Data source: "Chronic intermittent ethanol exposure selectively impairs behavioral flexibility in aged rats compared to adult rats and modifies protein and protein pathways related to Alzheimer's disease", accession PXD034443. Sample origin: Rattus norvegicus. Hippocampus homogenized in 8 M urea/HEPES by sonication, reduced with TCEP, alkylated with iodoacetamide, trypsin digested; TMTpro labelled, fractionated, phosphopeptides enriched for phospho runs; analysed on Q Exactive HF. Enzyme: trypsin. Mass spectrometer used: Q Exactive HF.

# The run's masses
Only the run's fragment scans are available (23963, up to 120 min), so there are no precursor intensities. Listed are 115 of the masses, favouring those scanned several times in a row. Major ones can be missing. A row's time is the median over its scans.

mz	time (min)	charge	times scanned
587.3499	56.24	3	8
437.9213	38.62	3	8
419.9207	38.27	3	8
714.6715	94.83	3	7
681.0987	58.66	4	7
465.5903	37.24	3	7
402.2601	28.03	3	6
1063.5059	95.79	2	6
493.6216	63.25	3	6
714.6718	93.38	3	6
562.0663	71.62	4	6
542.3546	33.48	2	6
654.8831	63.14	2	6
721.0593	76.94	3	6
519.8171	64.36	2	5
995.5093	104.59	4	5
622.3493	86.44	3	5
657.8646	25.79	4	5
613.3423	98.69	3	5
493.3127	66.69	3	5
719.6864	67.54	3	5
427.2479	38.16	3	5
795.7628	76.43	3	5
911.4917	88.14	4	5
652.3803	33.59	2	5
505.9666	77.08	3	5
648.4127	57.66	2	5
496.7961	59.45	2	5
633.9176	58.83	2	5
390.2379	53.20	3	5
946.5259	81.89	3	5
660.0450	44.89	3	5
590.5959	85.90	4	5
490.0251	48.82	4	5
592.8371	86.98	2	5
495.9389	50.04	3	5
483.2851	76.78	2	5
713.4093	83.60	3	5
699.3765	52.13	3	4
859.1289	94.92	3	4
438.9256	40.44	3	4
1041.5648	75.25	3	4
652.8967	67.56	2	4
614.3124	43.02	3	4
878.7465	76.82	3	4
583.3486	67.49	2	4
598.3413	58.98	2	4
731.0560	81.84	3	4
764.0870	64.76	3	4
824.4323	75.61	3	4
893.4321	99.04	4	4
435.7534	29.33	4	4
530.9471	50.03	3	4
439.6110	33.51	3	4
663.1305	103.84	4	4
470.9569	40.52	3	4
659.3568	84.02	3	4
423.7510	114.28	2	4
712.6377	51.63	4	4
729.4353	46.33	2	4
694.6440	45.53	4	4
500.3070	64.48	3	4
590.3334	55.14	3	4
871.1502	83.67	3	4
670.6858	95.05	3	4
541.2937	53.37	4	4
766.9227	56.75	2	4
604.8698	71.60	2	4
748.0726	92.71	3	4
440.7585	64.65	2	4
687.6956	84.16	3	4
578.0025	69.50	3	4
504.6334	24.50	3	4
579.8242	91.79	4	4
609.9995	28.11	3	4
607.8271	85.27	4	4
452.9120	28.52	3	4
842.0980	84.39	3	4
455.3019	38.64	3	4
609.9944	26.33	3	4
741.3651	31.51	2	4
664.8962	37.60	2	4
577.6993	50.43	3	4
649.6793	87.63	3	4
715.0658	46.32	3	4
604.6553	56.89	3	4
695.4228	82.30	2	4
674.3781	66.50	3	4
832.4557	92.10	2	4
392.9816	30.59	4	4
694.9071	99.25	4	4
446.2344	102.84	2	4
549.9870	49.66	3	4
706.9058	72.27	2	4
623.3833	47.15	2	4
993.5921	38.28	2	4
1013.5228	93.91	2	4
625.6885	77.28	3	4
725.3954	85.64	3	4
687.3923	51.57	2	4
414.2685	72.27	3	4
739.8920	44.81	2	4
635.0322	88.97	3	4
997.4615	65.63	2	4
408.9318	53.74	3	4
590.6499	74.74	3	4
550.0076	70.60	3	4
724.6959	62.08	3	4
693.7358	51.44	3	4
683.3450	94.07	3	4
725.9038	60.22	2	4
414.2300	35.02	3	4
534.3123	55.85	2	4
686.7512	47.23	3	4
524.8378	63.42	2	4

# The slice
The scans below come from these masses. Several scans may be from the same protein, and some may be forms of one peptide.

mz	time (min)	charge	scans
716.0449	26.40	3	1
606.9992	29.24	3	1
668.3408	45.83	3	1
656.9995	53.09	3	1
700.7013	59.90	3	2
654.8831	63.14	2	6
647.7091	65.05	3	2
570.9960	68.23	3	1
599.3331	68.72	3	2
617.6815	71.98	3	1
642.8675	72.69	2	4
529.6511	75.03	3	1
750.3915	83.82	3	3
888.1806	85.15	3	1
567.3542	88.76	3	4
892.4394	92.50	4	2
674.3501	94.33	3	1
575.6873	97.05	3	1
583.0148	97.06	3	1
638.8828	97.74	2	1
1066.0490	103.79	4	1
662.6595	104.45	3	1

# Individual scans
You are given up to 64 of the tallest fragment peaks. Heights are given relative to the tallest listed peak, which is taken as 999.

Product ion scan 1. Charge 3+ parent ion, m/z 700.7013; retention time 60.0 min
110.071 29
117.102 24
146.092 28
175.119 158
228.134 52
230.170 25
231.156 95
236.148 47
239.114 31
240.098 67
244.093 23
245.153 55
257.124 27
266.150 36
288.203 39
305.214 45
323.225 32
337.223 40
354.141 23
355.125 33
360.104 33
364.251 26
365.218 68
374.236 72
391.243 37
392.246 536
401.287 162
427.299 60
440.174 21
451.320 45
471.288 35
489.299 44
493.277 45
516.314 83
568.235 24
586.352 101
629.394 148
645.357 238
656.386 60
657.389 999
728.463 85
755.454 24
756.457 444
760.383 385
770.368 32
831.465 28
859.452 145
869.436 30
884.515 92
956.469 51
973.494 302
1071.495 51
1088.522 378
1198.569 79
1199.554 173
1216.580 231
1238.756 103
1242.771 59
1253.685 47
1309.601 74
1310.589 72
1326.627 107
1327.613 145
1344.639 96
Marked peaks: y1 (175.119), internal VQ (228.134), internal QD (244.093), internal QQ (257.124), internal PPA (266.150), y2 (288.203), tag ion (305.214), internal DED (360.104), a1 (364.251), internal PPAV (365.218), b1 (392.246), y3 (401.287), b2-H2O (471.288), b2 (489.299), internal PPAVQ (493.277), y4 (516.314), b3 (586.352), a4 (629.394), y5 (645.357), b4 (657.389), a5 (728.463), b5 (756.457), y6 (760.383), y7 (859.452), b6 (884.515), y8-NH3 (956.469), y8 (973.494), y9-NH3 (1071.495), y9 (1088.522), y10-H2O (1198.569), y10-NH3 (1199.554), y10 (1216.580), y11-H2O (1326.627), y11-NH3 (1327.613), y11 (1344.639)
Top hit: [TMTpro]-SPPAVQQDNVDEDLIR
How sure: 99%
Not ruled out: -
Source protein: Ubiquitin-like modifier-activating enzyme 1 (Uba1, Q5U300)

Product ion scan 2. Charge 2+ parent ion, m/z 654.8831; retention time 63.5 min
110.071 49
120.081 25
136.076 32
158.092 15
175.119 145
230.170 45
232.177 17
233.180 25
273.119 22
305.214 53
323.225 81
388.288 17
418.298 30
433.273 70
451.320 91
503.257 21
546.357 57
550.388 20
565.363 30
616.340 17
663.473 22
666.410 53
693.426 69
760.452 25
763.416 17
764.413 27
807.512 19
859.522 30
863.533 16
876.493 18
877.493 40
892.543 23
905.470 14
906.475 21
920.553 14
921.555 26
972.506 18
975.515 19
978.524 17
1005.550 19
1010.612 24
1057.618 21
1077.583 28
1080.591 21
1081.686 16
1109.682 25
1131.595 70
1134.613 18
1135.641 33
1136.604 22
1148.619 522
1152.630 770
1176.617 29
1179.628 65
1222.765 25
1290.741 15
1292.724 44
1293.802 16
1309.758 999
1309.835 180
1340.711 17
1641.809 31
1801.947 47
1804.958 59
Marked peaks: F immonium (120.081), y1-NH3 (158.092), y1 (175.119), y2-NH3 (273.119), tag ion (305.214), b1 (433.273), y5 (503.257), b2 (546.357), y6 (616.340), b3 (693.426), y7 (763.416), b5 (863.533), y8 (876.493), b6 (920.553)
Top hit: [TMTpro]-QIFLGGVDR
How sure: 90%
Not ruled out: -
Source protein: ADP/ATP translocase 1 (Slc25a4, Q05962)

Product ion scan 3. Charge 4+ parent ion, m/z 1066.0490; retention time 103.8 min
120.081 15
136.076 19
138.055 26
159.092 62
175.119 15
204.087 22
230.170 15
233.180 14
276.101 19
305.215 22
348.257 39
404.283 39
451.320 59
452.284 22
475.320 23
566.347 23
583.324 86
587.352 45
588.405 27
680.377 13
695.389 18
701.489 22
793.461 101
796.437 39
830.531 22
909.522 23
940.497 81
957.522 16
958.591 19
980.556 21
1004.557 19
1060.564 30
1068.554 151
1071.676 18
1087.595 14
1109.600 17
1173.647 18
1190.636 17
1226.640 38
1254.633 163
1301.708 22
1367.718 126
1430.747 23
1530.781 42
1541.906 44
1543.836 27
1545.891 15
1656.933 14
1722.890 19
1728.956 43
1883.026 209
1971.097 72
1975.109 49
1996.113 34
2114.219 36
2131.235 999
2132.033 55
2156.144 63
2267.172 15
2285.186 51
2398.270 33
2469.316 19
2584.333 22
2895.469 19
Marked peaks: F immonium (120.081), Y immonium (136.076), W immonium (159.092), internal M[Oxidation]Q (276.101), tag ion (305.215), y1 (451.320), b1 (452.284), y2 (566.347), b2 (583.324), b3 (680.377), y3 (695.389), b4 (793.461), y4 (796.437), y5 (909.522), b5 (940.497), y6 (980.556), b6-CH4SO (1004.557), b6 (1068.554), y7 (1109.600), y15-H2O²⁺ (1190.636), y16-NH3²⁺ (1226.640), b7 (1254.633), b8 (1367.718), b9 (1530.781), y8 (1541.906), y9 (1656.933), y11 (1883.026), y12 (1996.113), y13 (2156.144), y14-H2O (2267.172), y14 (2285.186), y15 (2398.270), y16 (2469.316), y17 (2584.333)
Top hit: [TMTpro]-FMPIM[Oxidation]QWLYFDALEC[Carbamidomethyl]LPEDK[TMTpro]EALTEDK[TMTpro]
How sure: 99%
Not ruled out: -
Source protein: Ubiquitin-like modifier-activating enzyme 1 (Uba1, Q5U300)

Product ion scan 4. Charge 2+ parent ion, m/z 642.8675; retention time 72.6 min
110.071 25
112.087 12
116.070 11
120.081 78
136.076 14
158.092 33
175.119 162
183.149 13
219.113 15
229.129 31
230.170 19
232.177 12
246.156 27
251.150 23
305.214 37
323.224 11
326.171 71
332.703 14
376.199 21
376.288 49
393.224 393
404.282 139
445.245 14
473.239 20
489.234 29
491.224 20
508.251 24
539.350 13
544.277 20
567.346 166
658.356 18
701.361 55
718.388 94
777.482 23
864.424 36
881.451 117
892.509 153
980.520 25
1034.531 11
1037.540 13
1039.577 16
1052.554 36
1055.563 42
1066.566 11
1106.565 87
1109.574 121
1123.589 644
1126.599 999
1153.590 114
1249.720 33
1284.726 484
Marked peaks: R-NH3 immonium (112.087), F immonium (120.081), Y immonium (136.076), y1-NH3 (158.092), y1 (175.119), y2-NH3 (229.129), y2 (246.156), tag ion (305.214), internal PLD (326.171), y3-NH3 (376.199), a1 (376.288), y3 (393.224), b1 (404.282), internal PLDF (473.239), internal YPLD (489.234), y4-NH3 (491.224), y4 (508.251), a2 (539.350), internal PLDFA (544.277), b2 (567.346), y6-NH3 (701.361), y6 (718.388), b4 (777.482), y7-NH3 (864.424), y7 (881.451), b5 (892.509), b6 (1039.577), parent (1284.726)
Top hit: [TMTpro]-VYPLDFAR
How sure: 99%
Not ruled out: -
Source protein: ADP/ATP translocase 1 (Slc25a4, Q05962) (or a close relative)

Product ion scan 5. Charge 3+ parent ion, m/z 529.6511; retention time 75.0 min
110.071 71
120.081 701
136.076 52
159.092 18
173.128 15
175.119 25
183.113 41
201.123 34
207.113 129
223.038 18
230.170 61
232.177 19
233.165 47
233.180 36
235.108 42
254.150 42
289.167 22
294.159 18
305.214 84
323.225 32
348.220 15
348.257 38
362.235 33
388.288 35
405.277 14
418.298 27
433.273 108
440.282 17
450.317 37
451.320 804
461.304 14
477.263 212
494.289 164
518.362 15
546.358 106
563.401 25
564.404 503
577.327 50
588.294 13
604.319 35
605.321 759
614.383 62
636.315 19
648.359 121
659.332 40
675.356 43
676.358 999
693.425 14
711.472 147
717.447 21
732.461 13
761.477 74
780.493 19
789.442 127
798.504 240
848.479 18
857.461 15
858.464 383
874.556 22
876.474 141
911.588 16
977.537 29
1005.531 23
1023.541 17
Marked peaks: F immonium (120.081), internal LS-CO (173.128), internal LS-H2O (183.113), internal LS (201.123), internal SF-CO (207.113), internal SF (235.108), tag ion (305.214), b1 (362.235), y1 (451.320), b2 (477.263), y2 (564.404), a3 (577.327), b3-NH3 (588.294), b3 (605.321), a4 (648.359), b4-NH3 (659.332), b4 (676.358), y3 (711.472), y4-H2O (780.493), b5 (789.442), y4 (798.504), a6 (848.479), b6-H2O (858.464), b6 (876.474), y5 (911.588), b7-H2O (1005.531), b7 (1023.541)
Top hit: [TMTpro]-GDQALSFLK[TMTpro]
How sure: 99%
Not ruled out: -
Source protein: ADP/ATP translocase 1 (Slc25a4, Q05962)

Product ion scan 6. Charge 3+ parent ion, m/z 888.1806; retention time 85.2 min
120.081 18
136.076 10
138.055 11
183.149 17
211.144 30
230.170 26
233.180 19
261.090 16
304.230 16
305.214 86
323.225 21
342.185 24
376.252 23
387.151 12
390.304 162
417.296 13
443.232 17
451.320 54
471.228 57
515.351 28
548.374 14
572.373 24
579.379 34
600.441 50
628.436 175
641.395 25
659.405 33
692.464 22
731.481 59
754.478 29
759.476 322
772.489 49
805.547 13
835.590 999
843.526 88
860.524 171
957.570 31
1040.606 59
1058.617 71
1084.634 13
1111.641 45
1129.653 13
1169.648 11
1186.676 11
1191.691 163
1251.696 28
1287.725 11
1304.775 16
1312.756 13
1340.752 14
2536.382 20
Marked peaks: tag ion (305.214), b1 (376.252), internal PSSD (387.151), y1 (451.320), b3 (572.373), y2 (579.379), b4-H2O (641.395), b4 (659.405), y3 (692.464), b5-H2O (754.478), b5 (772.489), y4 (805.547), b6 (843.526), b7 (957.570), b8-H2O (1040.606), b8 (1058.617), b9-H2O (1111.641), b9 (1129.653), b10-NH3 (1169.648), b10 (1186.676), y8 (1191.691), b11 (1287.725), y9 (1304.775), b12-H2O (1340.752)
Top hit: [TMTpro]-APVSLANTAGTAIPSSDLLQK[TMTpro]
How sure: 99%
Not ruled out: -
Source protein: 5'-(N(7)-methylguanosine 5'-triphospho)-[mRNA] hydrolase (Dcp1a, D4AE80)

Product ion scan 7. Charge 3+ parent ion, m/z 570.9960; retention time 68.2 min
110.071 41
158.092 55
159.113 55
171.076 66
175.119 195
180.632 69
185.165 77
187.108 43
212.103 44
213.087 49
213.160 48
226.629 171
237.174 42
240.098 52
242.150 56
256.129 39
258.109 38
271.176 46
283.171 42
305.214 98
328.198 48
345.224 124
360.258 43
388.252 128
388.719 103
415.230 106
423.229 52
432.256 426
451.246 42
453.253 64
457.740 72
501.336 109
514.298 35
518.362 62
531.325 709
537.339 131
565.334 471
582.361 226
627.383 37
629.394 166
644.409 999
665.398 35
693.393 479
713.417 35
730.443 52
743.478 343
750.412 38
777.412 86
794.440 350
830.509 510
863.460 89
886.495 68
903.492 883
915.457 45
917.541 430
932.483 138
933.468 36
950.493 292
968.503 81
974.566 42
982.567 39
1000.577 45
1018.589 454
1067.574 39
Marked peaks: y1-NH3 (158.092), internal SV-CO (159.113), y1 (175.119), internal VL-CO (185.165), internal SV (187.108), internal VL (213.160), internal LQ (242.150), y2-NH3 (271.176), tag ion (305.214), y3-NH3 (328.198), y3 (345.224), y4-NH3 (415.230), y4 (432.256), b2-CH4SO (501.336), y5-NH3 (514.298), y5 (531.325), a2 (537.339), b2 (565.334), y6-NH3 (627.383), b3-CH4SO (629.394), y6 (644.409), a3 (665.398), b3 (693.393), b4-CH4SO (730.443), y7 (743.478), b4-NH3 (777.412), b4 (794.440), y8 (830.509), b5-H2O (863.460), y9 (917.541), b6-H2O (950.493), b6 (968.503), y10-H2O (1000.577), y10 (1018.589), b7 (1067.574)
Top hit: [TMTpro]-M[Oxidation]LQTSSVLVSGLR
How sure: 99%
Not ruled out: -
Source protein: Ubiquitin-like modifier-activating enzyme 1 (Uba1, Q5U300)

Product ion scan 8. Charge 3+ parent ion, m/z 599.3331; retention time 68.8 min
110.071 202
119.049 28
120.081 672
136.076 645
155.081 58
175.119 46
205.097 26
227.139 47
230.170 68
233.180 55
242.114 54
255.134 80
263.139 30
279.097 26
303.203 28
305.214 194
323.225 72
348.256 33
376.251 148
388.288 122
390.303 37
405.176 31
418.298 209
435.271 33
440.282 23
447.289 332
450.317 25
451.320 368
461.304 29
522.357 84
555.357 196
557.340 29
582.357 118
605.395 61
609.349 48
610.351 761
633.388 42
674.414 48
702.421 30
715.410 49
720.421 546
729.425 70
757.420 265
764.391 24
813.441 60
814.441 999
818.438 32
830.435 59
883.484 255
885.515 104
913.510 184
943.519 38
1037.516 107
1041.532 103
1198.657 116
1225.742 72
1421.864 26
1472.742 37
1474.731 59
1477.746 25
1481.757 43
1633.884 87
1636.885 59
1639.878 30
Marked peaks: F immonium (120.081), Y immonium (136.076), internal T[Dehydrated]A (155.081), internal FG (205.097), internal VY (263.139), internal YD (279.097), y3²⁺ (303.203), tag ion (305.214), a1 (348.256), b1 (376.251), b2 (447.289), y1 (451.320), y2 (522.357), a3 (582.357), y3 (605.395), b3 (610.351), y4 (720.421), a4 (729.425), b4 (757.420), b5 (814.441), y5 (883.484), a6 (885.515), b6 (913.510)
Top hit: [TMTpro]-AAYFGVYDT[Dehydrated]AK[TMTpro]
How sure: 85%
Not ruled out: -
Source protein: ADP/ATP translocase 1 (Slc25a4, Q05962)

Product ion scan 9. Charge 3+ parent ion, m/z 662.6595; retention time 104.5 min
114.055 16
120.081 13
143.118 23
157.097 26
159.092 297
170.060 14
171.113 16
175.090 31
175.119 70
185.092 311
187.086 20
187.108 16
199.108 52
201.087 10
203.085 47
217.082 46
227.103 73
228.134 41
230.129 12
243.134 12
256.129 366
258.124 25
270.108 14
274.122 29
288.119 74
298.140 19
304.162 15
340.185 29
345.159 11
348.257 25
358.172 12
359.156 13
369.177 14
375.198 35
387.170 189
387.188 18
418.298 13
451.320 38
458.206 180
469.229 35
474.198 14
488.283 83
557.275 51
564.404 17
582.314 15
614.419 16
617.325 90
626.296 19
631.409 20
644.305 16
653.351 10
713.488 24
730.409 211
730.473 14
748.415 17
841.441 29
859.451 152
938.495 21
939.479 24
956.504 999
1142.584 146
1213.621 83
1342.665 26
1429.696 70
Marked peaks: b1 (114.055), internal AV-CO (143.118), a2 (157.097), W immonium (159.092), internal AV (171.113), internal AM-CO (175.090), y1 (175.119), b2 (185.092), internal VS (187.108), internal PE-CO (199.108), internal EA (201.087), internal AM (203.085), internal SE (217.082), internal PE (227.103), a3 (228.134), internal AW-CO (230.129), internal EL (243.134), b3 (256.129), internal AW (258.124), internal SEA-H2O (270.108), internal AAM (274.122), internal SEA (288.119), y2 (304.162), internal PEL (340.185), internal AAMA (345.159), y3-NH3 (358.172), y3 (375.198), b4 (387.170), internal AVSE (387.188), b5 (458.206), internal PELE (469.229), internal SEAW (474.198), y4 (488.283), b6 (557.275), internal PELEL (582.314), y5 (617.325), b7-H2O (626.296), b7 (644.305), internal PELELA (653.351), y6 (730.409), y7-H2O (841.441), y7 (859.451), y8-H2O (938.495), y8-NH3 (939.479), y8 (956.504), y9 (1142.584), y10 (1213.621), y11 (1342.665), y12 (1429.696)
Top hit: [Acetyl]-AAAMAVSEAWPELELAER
How sure: 99%
Not ruled out: -
Source protein: Leucine rich repeat containing 47 (Lrrc47, F1LT49)

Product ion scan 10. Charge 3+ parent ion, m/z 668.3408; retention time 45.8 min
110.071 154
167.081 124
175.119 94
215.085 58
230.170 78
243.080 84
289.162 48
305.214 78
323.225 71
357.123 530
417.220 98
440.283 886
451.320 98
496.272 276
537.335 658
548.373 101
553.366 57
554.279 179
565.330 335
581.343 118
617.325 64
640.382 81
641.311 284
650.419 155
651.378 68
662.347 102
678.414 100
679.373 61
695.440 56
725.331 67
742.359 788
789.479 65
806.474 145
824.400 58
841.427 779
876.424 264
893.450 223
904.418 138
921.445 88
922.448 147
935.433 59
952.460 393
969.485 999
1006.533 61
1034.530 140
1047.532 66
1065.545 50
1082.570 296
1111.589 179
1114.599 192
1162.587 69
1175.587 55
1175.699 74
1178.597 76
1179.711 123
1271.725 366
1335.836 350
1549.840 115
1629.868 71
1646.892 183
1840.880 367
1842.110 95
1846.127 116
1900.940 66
Marked peaks: H immonium (110.071), y1 (175.119), y2 (289.162), tag ion (305.214), y3 (417.220), y4 (554.279), y5 (641.311), y6-NH3 (725.331), y6 (742.359), y7-NH3 (824.400), y7 (841.427), a5 (893.450), b5-NH3 (904.418), b5 (921.445), y8-NH3 (952.460), y8 (969.485), a6 (1006.533), b6 (1034.530), y9-NH3 (1065.545), y9 (1082.570), b7 (1162.587)
Top hit: [TMTpro]-QMN[Ammonia-loss]PYIQVTSHQNR
How sure: 45%
Not ruled out: [TMTpro]-Q[Ammonia-loss]MNPYIQVTSHQNR, probability 25%
Too few site-determining ions to place the modification firmly.
Source protein: Ubiquitin-like modifier-activating enzyme 1 (Uba1, Q5U300), if the peptide is right

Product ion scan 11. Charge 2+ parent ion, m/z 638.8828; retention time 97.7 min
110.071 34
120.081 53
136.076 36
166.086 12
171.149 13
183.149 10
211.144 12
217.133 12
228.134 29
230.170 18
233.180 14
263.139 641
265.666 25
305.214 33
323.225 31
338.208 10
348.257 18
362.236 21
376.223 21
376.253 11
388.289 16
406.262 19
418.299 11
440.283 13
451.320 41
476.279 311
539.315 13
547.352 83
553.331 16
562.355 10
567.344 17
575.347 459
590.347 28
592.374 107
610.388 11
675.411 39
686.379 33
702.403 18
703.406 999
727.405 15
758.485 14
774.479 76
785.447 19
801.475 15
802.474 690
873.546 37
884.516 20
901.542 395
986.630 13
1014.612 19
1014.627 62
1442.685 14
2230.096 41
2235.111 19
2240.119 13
Marked peaks: F immonium (120.081), y1 (166.086), internal IP-CO (183.149), internal IP (211.144), internal VQ (228.134), y2 (263.139), tag ion (305.214), b1 (362.236), y3 (376.223), b2 (476.279), a3 (547.352), b3 (575.347), a4 (675.411), b4-NH3 (686.379), b4 (703.406), a5 (774.479), b5-NH3 (785.447), b5 (802.474), a6 (873.546), b6-NH3 (884.516), b6 (901.542), a7 (986.630), b7 (1014.627)
Top hit: [TMTpro]-GNVQVVIPF
How sure: 99%
Not ruled out: -
Source protein: Ubiquitin-like modifier-activating enzyme 1 (Uba1, Q5U300)

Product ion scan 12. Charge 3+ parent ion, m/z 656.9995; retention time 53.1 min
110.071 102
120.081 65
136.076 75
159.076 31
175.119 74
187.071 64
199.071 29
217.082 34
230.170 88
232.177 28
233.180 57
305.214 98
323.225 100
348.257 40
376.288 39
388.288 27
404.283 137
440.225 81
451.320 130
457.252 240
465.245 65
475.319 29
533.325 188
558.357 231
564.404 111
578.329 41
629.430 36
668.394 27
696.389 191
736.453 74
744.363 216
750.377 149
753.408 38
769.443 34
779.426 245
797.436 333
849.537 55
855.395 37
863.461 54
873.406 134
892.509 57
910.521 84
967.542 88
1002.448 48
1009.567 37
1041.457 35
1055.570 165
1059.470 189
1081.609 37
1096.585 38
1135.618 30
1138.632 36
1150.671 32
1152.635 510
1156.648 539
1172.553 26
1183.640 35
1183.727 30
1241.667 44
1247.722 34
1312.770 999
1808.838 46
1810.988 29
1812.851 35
Marked peaks: Y immonium (136.076), y1 (175.119), tag ion (305.214), a1 (376.288), b1 (404.283), y4-NH3 (440.225), y4 (457.252), b2 (533.325), a3 (668.394), b3 (696.389), y7 (744.363), a4 (769.443), b4-H2O (779.426), b4 (797.436), y8-H2O (855.395), y8 (873.406), b5-H2O (892.509), b5 (910.521), b6 (967.542), y9 (1002.448), y10-H2O (1041.457), y10 (1059.470), b7 (1096.585), y11 (1172.553)
Top hit: [TMTpro]-VEYTLGEESEAPGQR
How sure: 99%
Not ruled out: -
Source protein: Eukaryotic translation initiation factor 4 gamma 1 (Eif4g1, D3ZU13)

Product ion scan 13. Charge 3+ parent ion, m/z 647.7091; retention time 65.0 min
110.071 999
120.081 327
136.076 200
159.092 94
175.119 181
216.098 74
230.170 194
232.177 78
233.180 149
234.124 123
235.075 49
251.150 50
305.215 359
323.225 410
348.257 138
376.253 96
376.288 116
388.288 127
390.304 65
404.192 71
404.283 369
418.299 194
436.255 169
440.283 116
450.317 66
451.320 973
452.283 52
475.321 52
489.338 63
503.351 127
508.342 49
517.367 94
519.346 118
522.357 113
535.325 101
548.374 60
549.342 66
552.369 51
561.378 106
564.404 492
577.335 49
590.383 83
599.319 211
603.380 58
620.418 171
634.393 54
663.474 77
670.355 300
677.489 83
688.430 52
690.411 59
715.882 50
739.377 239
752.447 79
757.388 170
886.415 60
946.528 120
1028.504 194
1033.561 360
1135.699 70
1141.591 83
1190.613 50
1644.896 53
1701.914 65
Marked peaks: H immonium (110.071), Y immonium (136.076), tag ion (305.215), a1 (348.257), b1 (376.253), y1 (451.320), b2 (489.338), y2 (564.404), b3 (590.383), y3 (663.474), b6 (1028.504), b7 (1141.591)
Top hit: [TMTpro]-ALTYC[Carbamidomethyl]DLHVIK[TMTpro]
How sure: 99%
Not ruled out: -
Source protein: Voltage-gated delayed rectifier potassium channel KCNH1 (Kcnh1, Q63472)

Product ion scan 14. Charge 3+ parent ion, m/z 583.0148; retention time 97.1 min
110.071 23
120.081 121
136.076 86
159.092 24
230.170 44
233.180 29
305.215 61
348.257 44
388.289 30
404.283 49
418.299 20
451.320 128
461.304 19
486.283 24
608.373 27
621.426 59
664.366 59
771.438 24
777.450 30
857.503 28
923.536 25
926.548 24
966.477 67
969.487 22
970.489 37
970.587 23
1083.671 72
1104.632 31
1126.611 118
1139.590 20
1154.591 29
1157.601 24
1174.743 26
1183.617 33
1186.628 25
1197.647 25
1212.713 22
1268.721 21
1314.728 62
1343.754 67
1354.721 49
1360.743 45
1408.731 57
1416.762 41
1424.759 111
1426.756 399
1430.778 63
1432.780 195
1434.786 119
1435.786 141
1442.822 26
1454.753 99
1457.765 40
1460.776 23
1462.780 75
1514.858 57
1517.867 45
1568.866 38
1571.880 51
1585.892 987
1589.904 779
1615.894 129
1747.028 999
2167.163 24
Marked peaks: tag ion (305.215), b1 (404.283), y1 (451.320), y3 (621.426), b3 (664.366), b4 (777.450), y5 (857.503), y6 (970.587), y7 (1083.671), b7 (1126.611), b8 (1197.647), y8 (1212.713), y9 (1343.754), parent (1747.028)
Top hit: [TMTpro]-VMEIIVDAVK[TMTpro] + a sodium ion in place of a proton (+21.982 Da) (site open)
How sure: 40%
Not ruled out: -
Source protein: ribonucleoside-diphosphate reductase (Rrm2b, D4ADQ1), if the peptide is right

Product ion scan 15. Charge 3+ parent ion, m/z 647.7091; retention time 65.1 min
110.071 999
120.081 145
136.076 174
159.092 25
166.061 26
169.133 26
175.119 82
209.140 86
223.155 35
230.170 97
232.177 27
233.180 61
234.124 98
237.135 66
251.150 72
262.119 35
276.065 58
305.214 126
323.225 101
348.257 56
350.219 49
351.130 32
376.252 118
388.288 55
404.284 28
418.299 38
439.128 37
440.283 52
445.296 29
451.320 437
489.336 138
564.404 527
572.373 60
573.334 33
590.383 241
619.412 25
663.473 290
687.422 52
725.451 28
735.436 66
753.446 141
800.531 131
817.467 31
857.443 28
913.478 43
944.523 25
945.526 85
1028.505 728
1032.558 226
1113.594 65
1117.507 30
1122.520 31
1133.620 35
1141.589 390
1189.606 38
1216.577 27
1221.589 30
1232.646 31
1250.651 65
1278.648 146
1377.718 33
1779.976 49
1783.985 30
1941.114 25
The same precursor as scan 13 and at about the same time. Shared peaks include that scan's b1, b2, b3, b6, b7, y1, y2 and y3.
Marked peaks: H immonium (110.071), Y immonium (136.076), internal HV-CO (209.140), internal LH-CO (223.155), internal HV (237.135), internal LH (251.150), internal C[Carbamidomethyl]D (276.065), tag ion (305.214), a1 (348.257), internal LHV (350.219), b1 (376.252), internal YC[Carbamidomethyl]D (439.128), y1 (451.320), b2 (489.336), y2 (564.404), b3-H2O (572.373), b3 (590.383), y3 (663.473), a4 (725.451), b4-H2O (735.436), b4 (753.446), y4 (800.531), b5 (913.478), b6 (1028.505), a7 (1113.594), b7 (1141.589), a8 (1250.651), b8 (1278.648), b9 (1377.718), parent (1941.114)
Top hit: [TMTpro]-ALTYC[Carbamidomethyl]DLHVIK[TMTpro]
How sure: 99%
Not ruled out: -
Source protein: Voltage-gated delayed rectifier potassium channel KCNH1 (Kcnh1, Q63472)

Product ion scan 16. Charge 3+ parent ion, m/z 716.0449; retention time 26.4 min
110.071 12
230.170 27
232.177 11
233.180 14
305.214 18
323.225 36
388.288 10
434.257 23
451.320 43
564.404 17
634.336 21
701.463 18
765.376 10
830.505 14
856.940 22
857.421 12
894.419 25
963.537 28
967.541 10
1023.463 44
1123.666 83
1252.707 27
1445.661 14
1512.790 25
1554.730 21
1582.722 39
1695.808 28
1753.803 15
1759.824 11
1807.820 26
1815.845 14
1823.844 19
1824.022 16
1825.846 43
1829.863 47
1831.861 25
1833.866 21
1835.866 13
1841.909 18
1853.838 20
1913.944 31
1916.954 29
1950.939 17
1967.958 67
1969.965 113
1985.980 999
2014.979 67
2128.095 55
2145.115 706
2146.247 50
Marked peaks: H immonium (110.071), tag ion (305.214), b1 (434.257), y1 (451.320), y2 (564.404), b3 (634.336), y3 (701.463), b4 (765.376), y4 (830.505), y11²⁺ (856.940), b5 (894.419), b6 (1023.463), y6 (1123.666), y7 (1252.707), b9 (1445.661), y9 (1512.790), a10 (1554.730), b10 (1582.722), b11 (1695.808)
Top hit: [TMTpro]-EAEMEEHREHIK[TMTpro]
How sure: 99%
Not ruled out: -
Source protein: Eukaryotic translation initiation factor 4 gamma 1 (Eif4g1, D3ZU13)

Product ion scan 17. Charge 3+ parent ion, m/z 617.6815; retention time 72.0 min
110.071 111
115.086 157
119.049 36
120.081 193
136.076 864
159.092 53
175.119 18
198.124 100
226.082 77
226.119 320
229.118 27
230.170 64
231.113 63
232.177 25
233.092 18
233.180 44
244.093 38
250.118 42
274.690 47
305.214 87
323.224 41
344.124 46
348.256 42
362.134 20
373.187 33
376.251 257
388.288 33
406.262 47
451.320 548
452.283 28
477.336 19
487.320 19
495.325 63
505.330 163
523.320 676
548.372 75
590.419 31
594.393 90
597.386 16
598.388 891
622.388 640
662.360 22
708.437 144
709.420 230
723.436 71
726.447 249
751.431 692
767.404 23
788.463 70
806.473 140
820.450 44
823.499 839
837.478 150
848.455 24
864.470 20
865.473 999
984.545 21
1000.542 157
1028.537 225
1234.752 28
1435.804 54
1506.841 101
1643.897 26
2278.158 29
Marked peaks: F immonium (120.081), Y immonium (136.076), internal PQ-CO (198.124), internal EN-H2O (226.082), internal PQ (226.119), internal VE (229.118), internal EN (244.093), tag ion (305.214), a1 (348.256), internal PQF (373.187), b1 (376.251), y1 (451.320), a2 (495.325), b2 (523.320), a3 (594.393), y2 (598.388), b3 (622.388), y3-H2O (708.437), y3-NH3 (709.420), a4 (723.436), y3 (726.447), b4 (751.431), y4-NH3 (806.473), y4 (823.499), a5 (837.478), b5-NH3 (848.455), b5 (865.473), a6 (1000.542), b6 (1028.537)
Top hit: [TMTpro]-AFVENYPQFK[TMTpro]
How sure: 99%
Not ruled out: -
Source protein: Vacuolar protein sorting-associated protein 45 (Vps45, O08700)

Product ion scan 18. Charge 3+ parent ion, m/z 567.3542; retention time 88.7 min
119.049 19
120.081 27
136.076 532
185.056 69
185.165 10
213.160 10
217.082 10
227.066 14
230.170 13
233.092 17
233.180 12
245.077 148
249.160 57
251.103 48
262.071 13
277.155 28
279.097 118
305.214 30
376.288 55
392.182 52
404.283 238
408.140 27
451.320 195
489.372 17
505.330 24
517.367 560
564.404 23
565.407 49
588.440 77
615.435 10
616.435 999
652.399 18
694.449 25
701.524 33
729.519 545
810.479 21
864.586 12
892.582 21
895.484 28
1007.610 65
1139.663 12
Marked peaks: Y immonium (136.076), internal LV-CO (185.165), internal LV (213.160), internal DE-CO (217.082), internal DE-H2O (227.066), internal DE (245.077), internal LY-CO (249.160), internal YD-CO (251.103), internal LY (277.155), internal YD (279.097), tag ion (305.214), a1 (376.288), internal LYD (392.182), b1 (404.283), internal YDE (408.140), y1 (451.320), a2 (489.372), b2 (517.367), y2 (564.404), a3 (588.440), b3 (616.435), a4 (701.524), b4 (729.519), a5 (864.586), b5 (892.582), b6 (1007.610)
Top hit: [TMTpro]-VLVLYDEIK[TMTpro]
How sure: 99%
Not ruled out: -
Source protein: ADP/ATP translocase 1 (Slc25a4, Q05962) (or a close relative)

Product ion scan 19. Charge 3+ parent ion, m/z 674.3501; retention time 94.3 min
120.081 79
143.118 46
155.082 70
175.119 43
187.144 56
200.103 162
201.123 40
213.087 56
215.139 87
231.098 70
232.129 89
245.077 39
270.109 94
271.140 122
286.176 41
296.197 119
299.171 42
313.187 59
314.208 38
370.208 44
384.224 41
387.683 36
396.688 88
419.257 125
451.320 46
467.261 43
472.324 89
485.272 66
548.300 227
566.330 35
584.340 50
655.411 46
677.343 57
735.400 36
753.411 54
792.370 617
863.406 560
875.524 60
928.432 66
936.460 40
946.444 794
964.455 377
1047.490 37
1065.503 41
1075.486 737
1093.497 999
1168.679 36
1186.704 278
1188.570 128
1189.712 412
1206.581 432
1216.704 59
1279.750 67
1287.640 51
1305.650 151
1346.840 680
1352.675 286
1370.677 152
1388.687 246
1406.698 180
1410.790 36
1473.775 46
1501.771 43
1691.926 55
Marked peaks: internal TL-CO (187.144), internal AQ (200.103), internal VT (201.123), internal TE-H2O (213.087), internal TL (215.139), internal TE (231.098), y2 (232.129), internal ED (245.077), internal AQA (271.140), internal TLA (286.176), internal LVT-H2O (296.197), internal QAV (299.171), internal LAQ (313.187), internal LVT (314.208), internal AQAV (370.208), internal LAQA (384.224), b1 (419.257), b2 (548.300), b3 (677.343), b4 (792.370), b5 (863.406), a6 (936.460), b6-H2O (946.444), b6 (964.455), a7 (1065.503), b7-H2O (1075.486), b7 (1093.497), b8-H2O (1188.570), b8 (1206.581), b9-H2O (1287.640), b9 (1305.650), b10-H2O (1388.687), b10 (1406.698), b11-H2O (1501.771)
Top hit: [TMTpro]-NEEDATELVTLAQAVN
How sure: 99%
Not ruled out: -
Source protein: Ubiquitin-like modifier-activating enzyme 1 (Uba1, Q5U300)

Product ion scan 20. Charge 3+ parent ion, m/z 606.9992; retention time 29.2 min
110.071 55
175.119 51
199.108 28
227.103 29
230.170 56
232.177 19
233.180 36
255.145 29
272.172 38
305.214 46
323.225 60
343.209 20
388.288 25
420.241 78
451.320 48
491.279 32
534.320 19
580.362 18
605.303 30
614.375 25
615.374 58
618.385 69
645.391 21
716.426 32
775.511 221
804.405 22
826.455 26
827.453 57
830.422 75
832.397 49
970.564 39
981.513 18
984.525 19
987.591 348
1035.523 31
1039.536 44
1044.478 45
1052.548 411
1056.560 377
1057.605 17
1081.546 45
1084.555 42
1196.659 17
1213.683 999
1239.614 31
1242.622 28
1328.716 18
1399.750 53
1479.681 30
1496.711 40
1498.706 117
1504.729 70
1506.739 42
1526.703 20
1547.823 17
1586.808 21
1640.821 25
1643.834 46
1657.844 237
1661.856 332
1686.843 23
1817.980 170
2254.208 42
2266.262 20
Marked peaks: y1 (175.119), y2-NH3 (255.145), y2 (272.172), tag ion (305.214), y3 (343.209), b1 (420.241), b2 (491.279), internal PDK[TMTpro] (645.391), internal PDK[TMTpro]A (716.426), y4 (775.511), a5 (804.405), b5 (832.397), y6-NH3 (970.564), y6 (987.591), b7 (1044.478), y8-NH3 (1196.659), y8 (1213.683), y9 (1328.716), y10 (1399.750), b9 (1547.823)
Top hit: [TMTpro]-DADPEPDK[TMTpro]APR
How sure: 99%
Not ruled out: -
Source protein: Diacylglycerol kinase zeta (Dgkz, O08560)

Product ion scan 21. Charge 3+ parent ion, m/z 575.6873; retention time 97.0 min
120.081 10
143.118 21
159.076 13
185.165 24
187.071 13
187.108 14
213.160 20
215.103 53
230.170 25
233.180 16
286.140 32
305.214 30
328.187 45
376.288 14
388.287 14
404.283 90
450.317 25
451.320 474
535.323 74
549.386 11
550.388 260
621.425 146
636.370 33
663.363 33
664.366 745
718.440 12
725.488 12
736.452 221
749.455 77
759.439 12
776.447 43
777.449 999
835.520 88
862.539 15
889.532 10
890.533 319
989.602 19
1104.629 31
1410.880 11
Marked peaks: internal DA-CO (159.076), internal IV-CO (185.165), internal DA (187.071), internal VD-CO (187.108), internal IV (213.160), internal VD (215.103), internal VDA (286.140), tag ion (305.214), internal IVD (328.187), a1 (376.288), b1 (404.283), y1 (451.320), b2 (535.323), y2 (550.388), y3 (621.425), a3 (636.370), b3 (664.366), y4-H2O (718.440), y4 (736.452), a4 (749.455), b4-H2O (759.439), b4 (777.449), y5 (835.520), a5 (862.539), b5 (890.533), b6 (989.602), b7 (1104.629)
Top hit: [TMTpro]-VMEIIVDAVK[TMTpro]
How sure: 99%
Not ruled out: -
Source protein: ribonucleoside-diphosphate reductase (Rrm2b, D4ADQ1)

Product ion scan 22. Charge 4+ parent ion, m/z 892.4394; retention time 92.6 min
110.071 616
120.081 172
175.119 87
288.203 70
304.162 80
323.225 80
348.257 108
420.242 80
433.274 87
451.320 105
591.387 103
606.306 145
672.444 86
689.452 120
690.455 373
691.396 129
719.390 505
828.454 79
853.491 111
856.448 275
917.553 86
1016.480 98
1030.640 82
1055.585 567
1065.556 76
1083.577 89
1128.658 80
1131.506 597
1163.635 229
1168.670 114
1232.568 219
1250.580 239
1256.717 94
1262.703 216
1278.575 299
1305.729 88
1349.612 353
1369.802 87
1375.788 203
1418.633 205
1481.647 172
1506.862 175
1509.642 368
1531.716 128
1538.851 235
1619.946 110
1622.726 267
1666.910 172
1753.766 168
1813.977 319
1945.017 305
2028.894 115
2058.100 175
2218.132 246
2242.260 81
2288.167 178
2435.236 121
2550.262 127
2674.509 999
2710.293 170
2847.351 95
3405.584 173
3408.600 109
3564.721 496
Marked peaks: H immonium (110.071), F immonium (120.081), y1 (175.119), y2 (304.162), b1 (420.242), b3 (606.306), a4 (691.396), b4 (719.390), a5 (828.454), b5 (856.448), b6 (1016.480), b7 (1131.506), y7 (1163.635), b18-H2O²⁺ (1250.580), y8 (1262.703), b8 (1278.575), b9 (1349.612), y9 (1375.788), a10 (1481.647), b10 (1509.642), y10 (1538.851), b11 (1622.726), y11 (1666.910), b12 (1753.766), y12 (1813.977), y13 (1945.017), b14 (2028.894), y14 (2058.100), y15 (2218.132)
Top hit: [TMTpro]-DEGLHC[Carbamidomethyl]DFAC[Carbamidomethyl]LMFQYLVNK[TMTpro]PSEER
How sure: 99%
Not ruled out: -
Source protein: ribonucleoside-diphosphate reductase (Rrm2b, D4ADQ1)

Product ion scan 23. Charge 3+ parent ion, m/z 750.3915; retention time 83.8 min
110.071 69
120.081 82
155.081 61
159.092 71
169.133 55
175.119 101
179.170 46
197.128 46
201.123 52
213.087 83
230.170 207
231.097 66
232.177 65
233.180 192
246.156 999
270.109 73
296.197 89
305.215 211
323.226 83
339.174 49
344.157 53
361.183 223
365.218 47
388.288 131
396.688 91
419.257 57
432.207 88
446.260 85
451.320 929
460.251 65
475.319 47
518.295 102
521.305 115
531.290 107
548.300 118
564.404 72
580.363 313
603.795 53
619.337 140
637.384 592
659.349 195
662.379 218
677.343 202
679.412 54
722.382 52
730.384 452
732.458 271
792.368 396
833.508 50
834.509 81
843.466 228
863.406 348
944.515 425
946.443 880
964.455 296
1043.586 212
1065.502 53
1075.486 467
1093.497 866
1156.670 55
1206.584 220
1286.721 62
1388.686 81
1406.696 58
Compared with scan 19, the neutral mass is about 228.12 Da heavier. The peaks in common include that scan's b2, b3, b4, b5, b6, b7, b8 and b10. Shifted by that mass: scan 19's y2 to 460.251 (y4 here).
Marked peaks: y1 (175.119), internal VT (201.123), internal TE-H2O (213.087), internal TE (231.097), y2 (246.156), tag ion (305.215), y3-NH3 (344.157), y3 (361.183), b1 (419.257), y4 (460.251), y5 (531.290), b2 (548.300), y6 (659.349), b3 (677.343), y7 (730.384), b4 (792.368), y8 (843.466), b5 (863.406), y9 (944.515), b6-H2O (946.443), b6 (964.455), y10 (1043.586), a7 (1065.502), b7-H2O (1075.486), b7 (1093.497), y11 (1156.670), b8 (1206.584), b10-H2O (1388.686), b10 (1406.696)
Top hit: [TMTpro]-NEEDATELVTLAQAVN[Deamidated]AR
How sure: 99%
Not ruled out: -
Source protein: Ubiquitin-like modifier-activating enzyme 1 (Uba1, Q5U300)

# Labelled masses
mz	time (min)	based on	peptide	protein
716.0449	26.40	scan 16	[TMTpro]-EAEMEEHREHIK[TMTpro]	Eif4g1
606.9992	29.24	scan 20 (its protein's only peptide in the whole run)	[TMTpro]-DADPEPDK[TMTpro]APR	Dgkz (rests on one peptide)
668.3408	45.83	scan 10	[TMTpro]-QMN[Ammonia-loss]PYIQVTSHQNR (only a guess)	Uba1, if the peptide is right
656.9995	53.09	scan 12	[TMTpro]-VEYTLGEESEAPGQR	Eif4g1
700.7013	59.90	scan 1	[TMTpro]-SPPAVQQDNVDEDLIR	Uba1
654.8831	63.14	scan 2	[TMTpro]-QIFLGGVDR	Slc25a4
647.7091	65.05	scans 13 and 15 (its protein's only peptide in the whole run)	[TMTpro]-ALTYC[Carbamidomethyl]DLHVIK[TMTpro]	Kcnh1 (rests on one peptide)
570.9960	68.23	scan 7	[TMTpro]-M[Oxidation]LQTSSVLVSGLR	Uba1
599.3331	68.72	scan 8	[TMTpro]-AAYFGVYDT[Dehydrated]AK[TMTpro]	Slc25a4
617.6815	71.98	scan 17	[TMTpro]-AFVENYPQFK[TMTpro]	Vps45
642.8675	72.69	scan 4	[TMTpro]-VYPLDFAR	Slc25a4 (or a close relative)
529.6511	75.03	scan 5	[TMTpro]-GDQALSFLK[TMTpro]	Slc25a4
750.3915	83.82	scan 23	[TMTpro]-NEEDATELVTLAQAVN[Deamidated]AR	Uba1
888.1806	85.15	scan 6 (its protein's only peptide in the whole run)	[TMTpro]-APVSLANTAGTAIPSSDLLQK[TMTpro]	Dcp1a (rests on one peptide)
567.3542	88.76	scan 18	[TMTpro]-VLVLYDEIK[TMTpro]	Slc25a4 (or a close relative)
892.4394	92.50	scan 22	[TMTpro]-DEGLHC[Carbamidomethyl]DFAC[Carbamidomethyl]LMFQYLVNK[TMTpro]PSEER	Rrm2b
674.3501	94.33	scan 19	[TMTpro]-NEEDATELVTLAQAVN	Uba1
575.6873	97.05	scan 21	[TMTpro]-VMEIIVDAVK[TMTpro]	Rrm2b
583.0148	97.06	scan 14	[TMTpro]-VMEIIVDAVK[TMTpro] plus a sodium ion in place of a proton (+21.982 Da), site not determined (only a guess)	Rrm2b, if the peptide is right
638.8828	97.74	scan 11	[TMTpro]-GNVQVVIPF	Uba1
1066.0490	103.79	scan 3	[TMTpro]-FMPIM[Oxidation]QWLYFDALEC[Carbamidomethyl]LPEDK[TMTpro]EALTEDK[TMTpro]	Uba1
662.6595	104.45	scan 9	[Acetyl]-AAAMAVSEAWPELELAER	Lrrc47

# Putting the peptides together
- Scans 1, 3, 7, 11, 19 and 23: 6 peptides of Ubiquitin-like modifier-activating enzyme 1 (Uba1, Q5U300). These scans cover residues 69-81, 351-384, 417-443 and 605-613 of its 1058 residues. Scan 10 may belong here too.
- Scans 2, 4, 5, 8 and 18: 5 peptides of ADP/ATP translocase 1 (Slc25a4, Q05962). These scans cover residues 2-10, 97-105, 131-138, 189-199 and 287-295 of its 298 residues. 2 of the peptides could also come from a close relative.
- Scans 12 and 16: 2 peptides of Eukaryotic translation initiation factor 4 gamma 1 (Eif4g1, D3ZU13). These scans cover residues 1011-1022 and 1421-1435 of its 1599 residues.
- Scans 21 and 22: 2 peptides of ribonucleoside-diphosphate reductase (Rrm2b, D4ADQ1). These scans cover residues 227-260 of its 351 residues. Scan 14 may belong here too.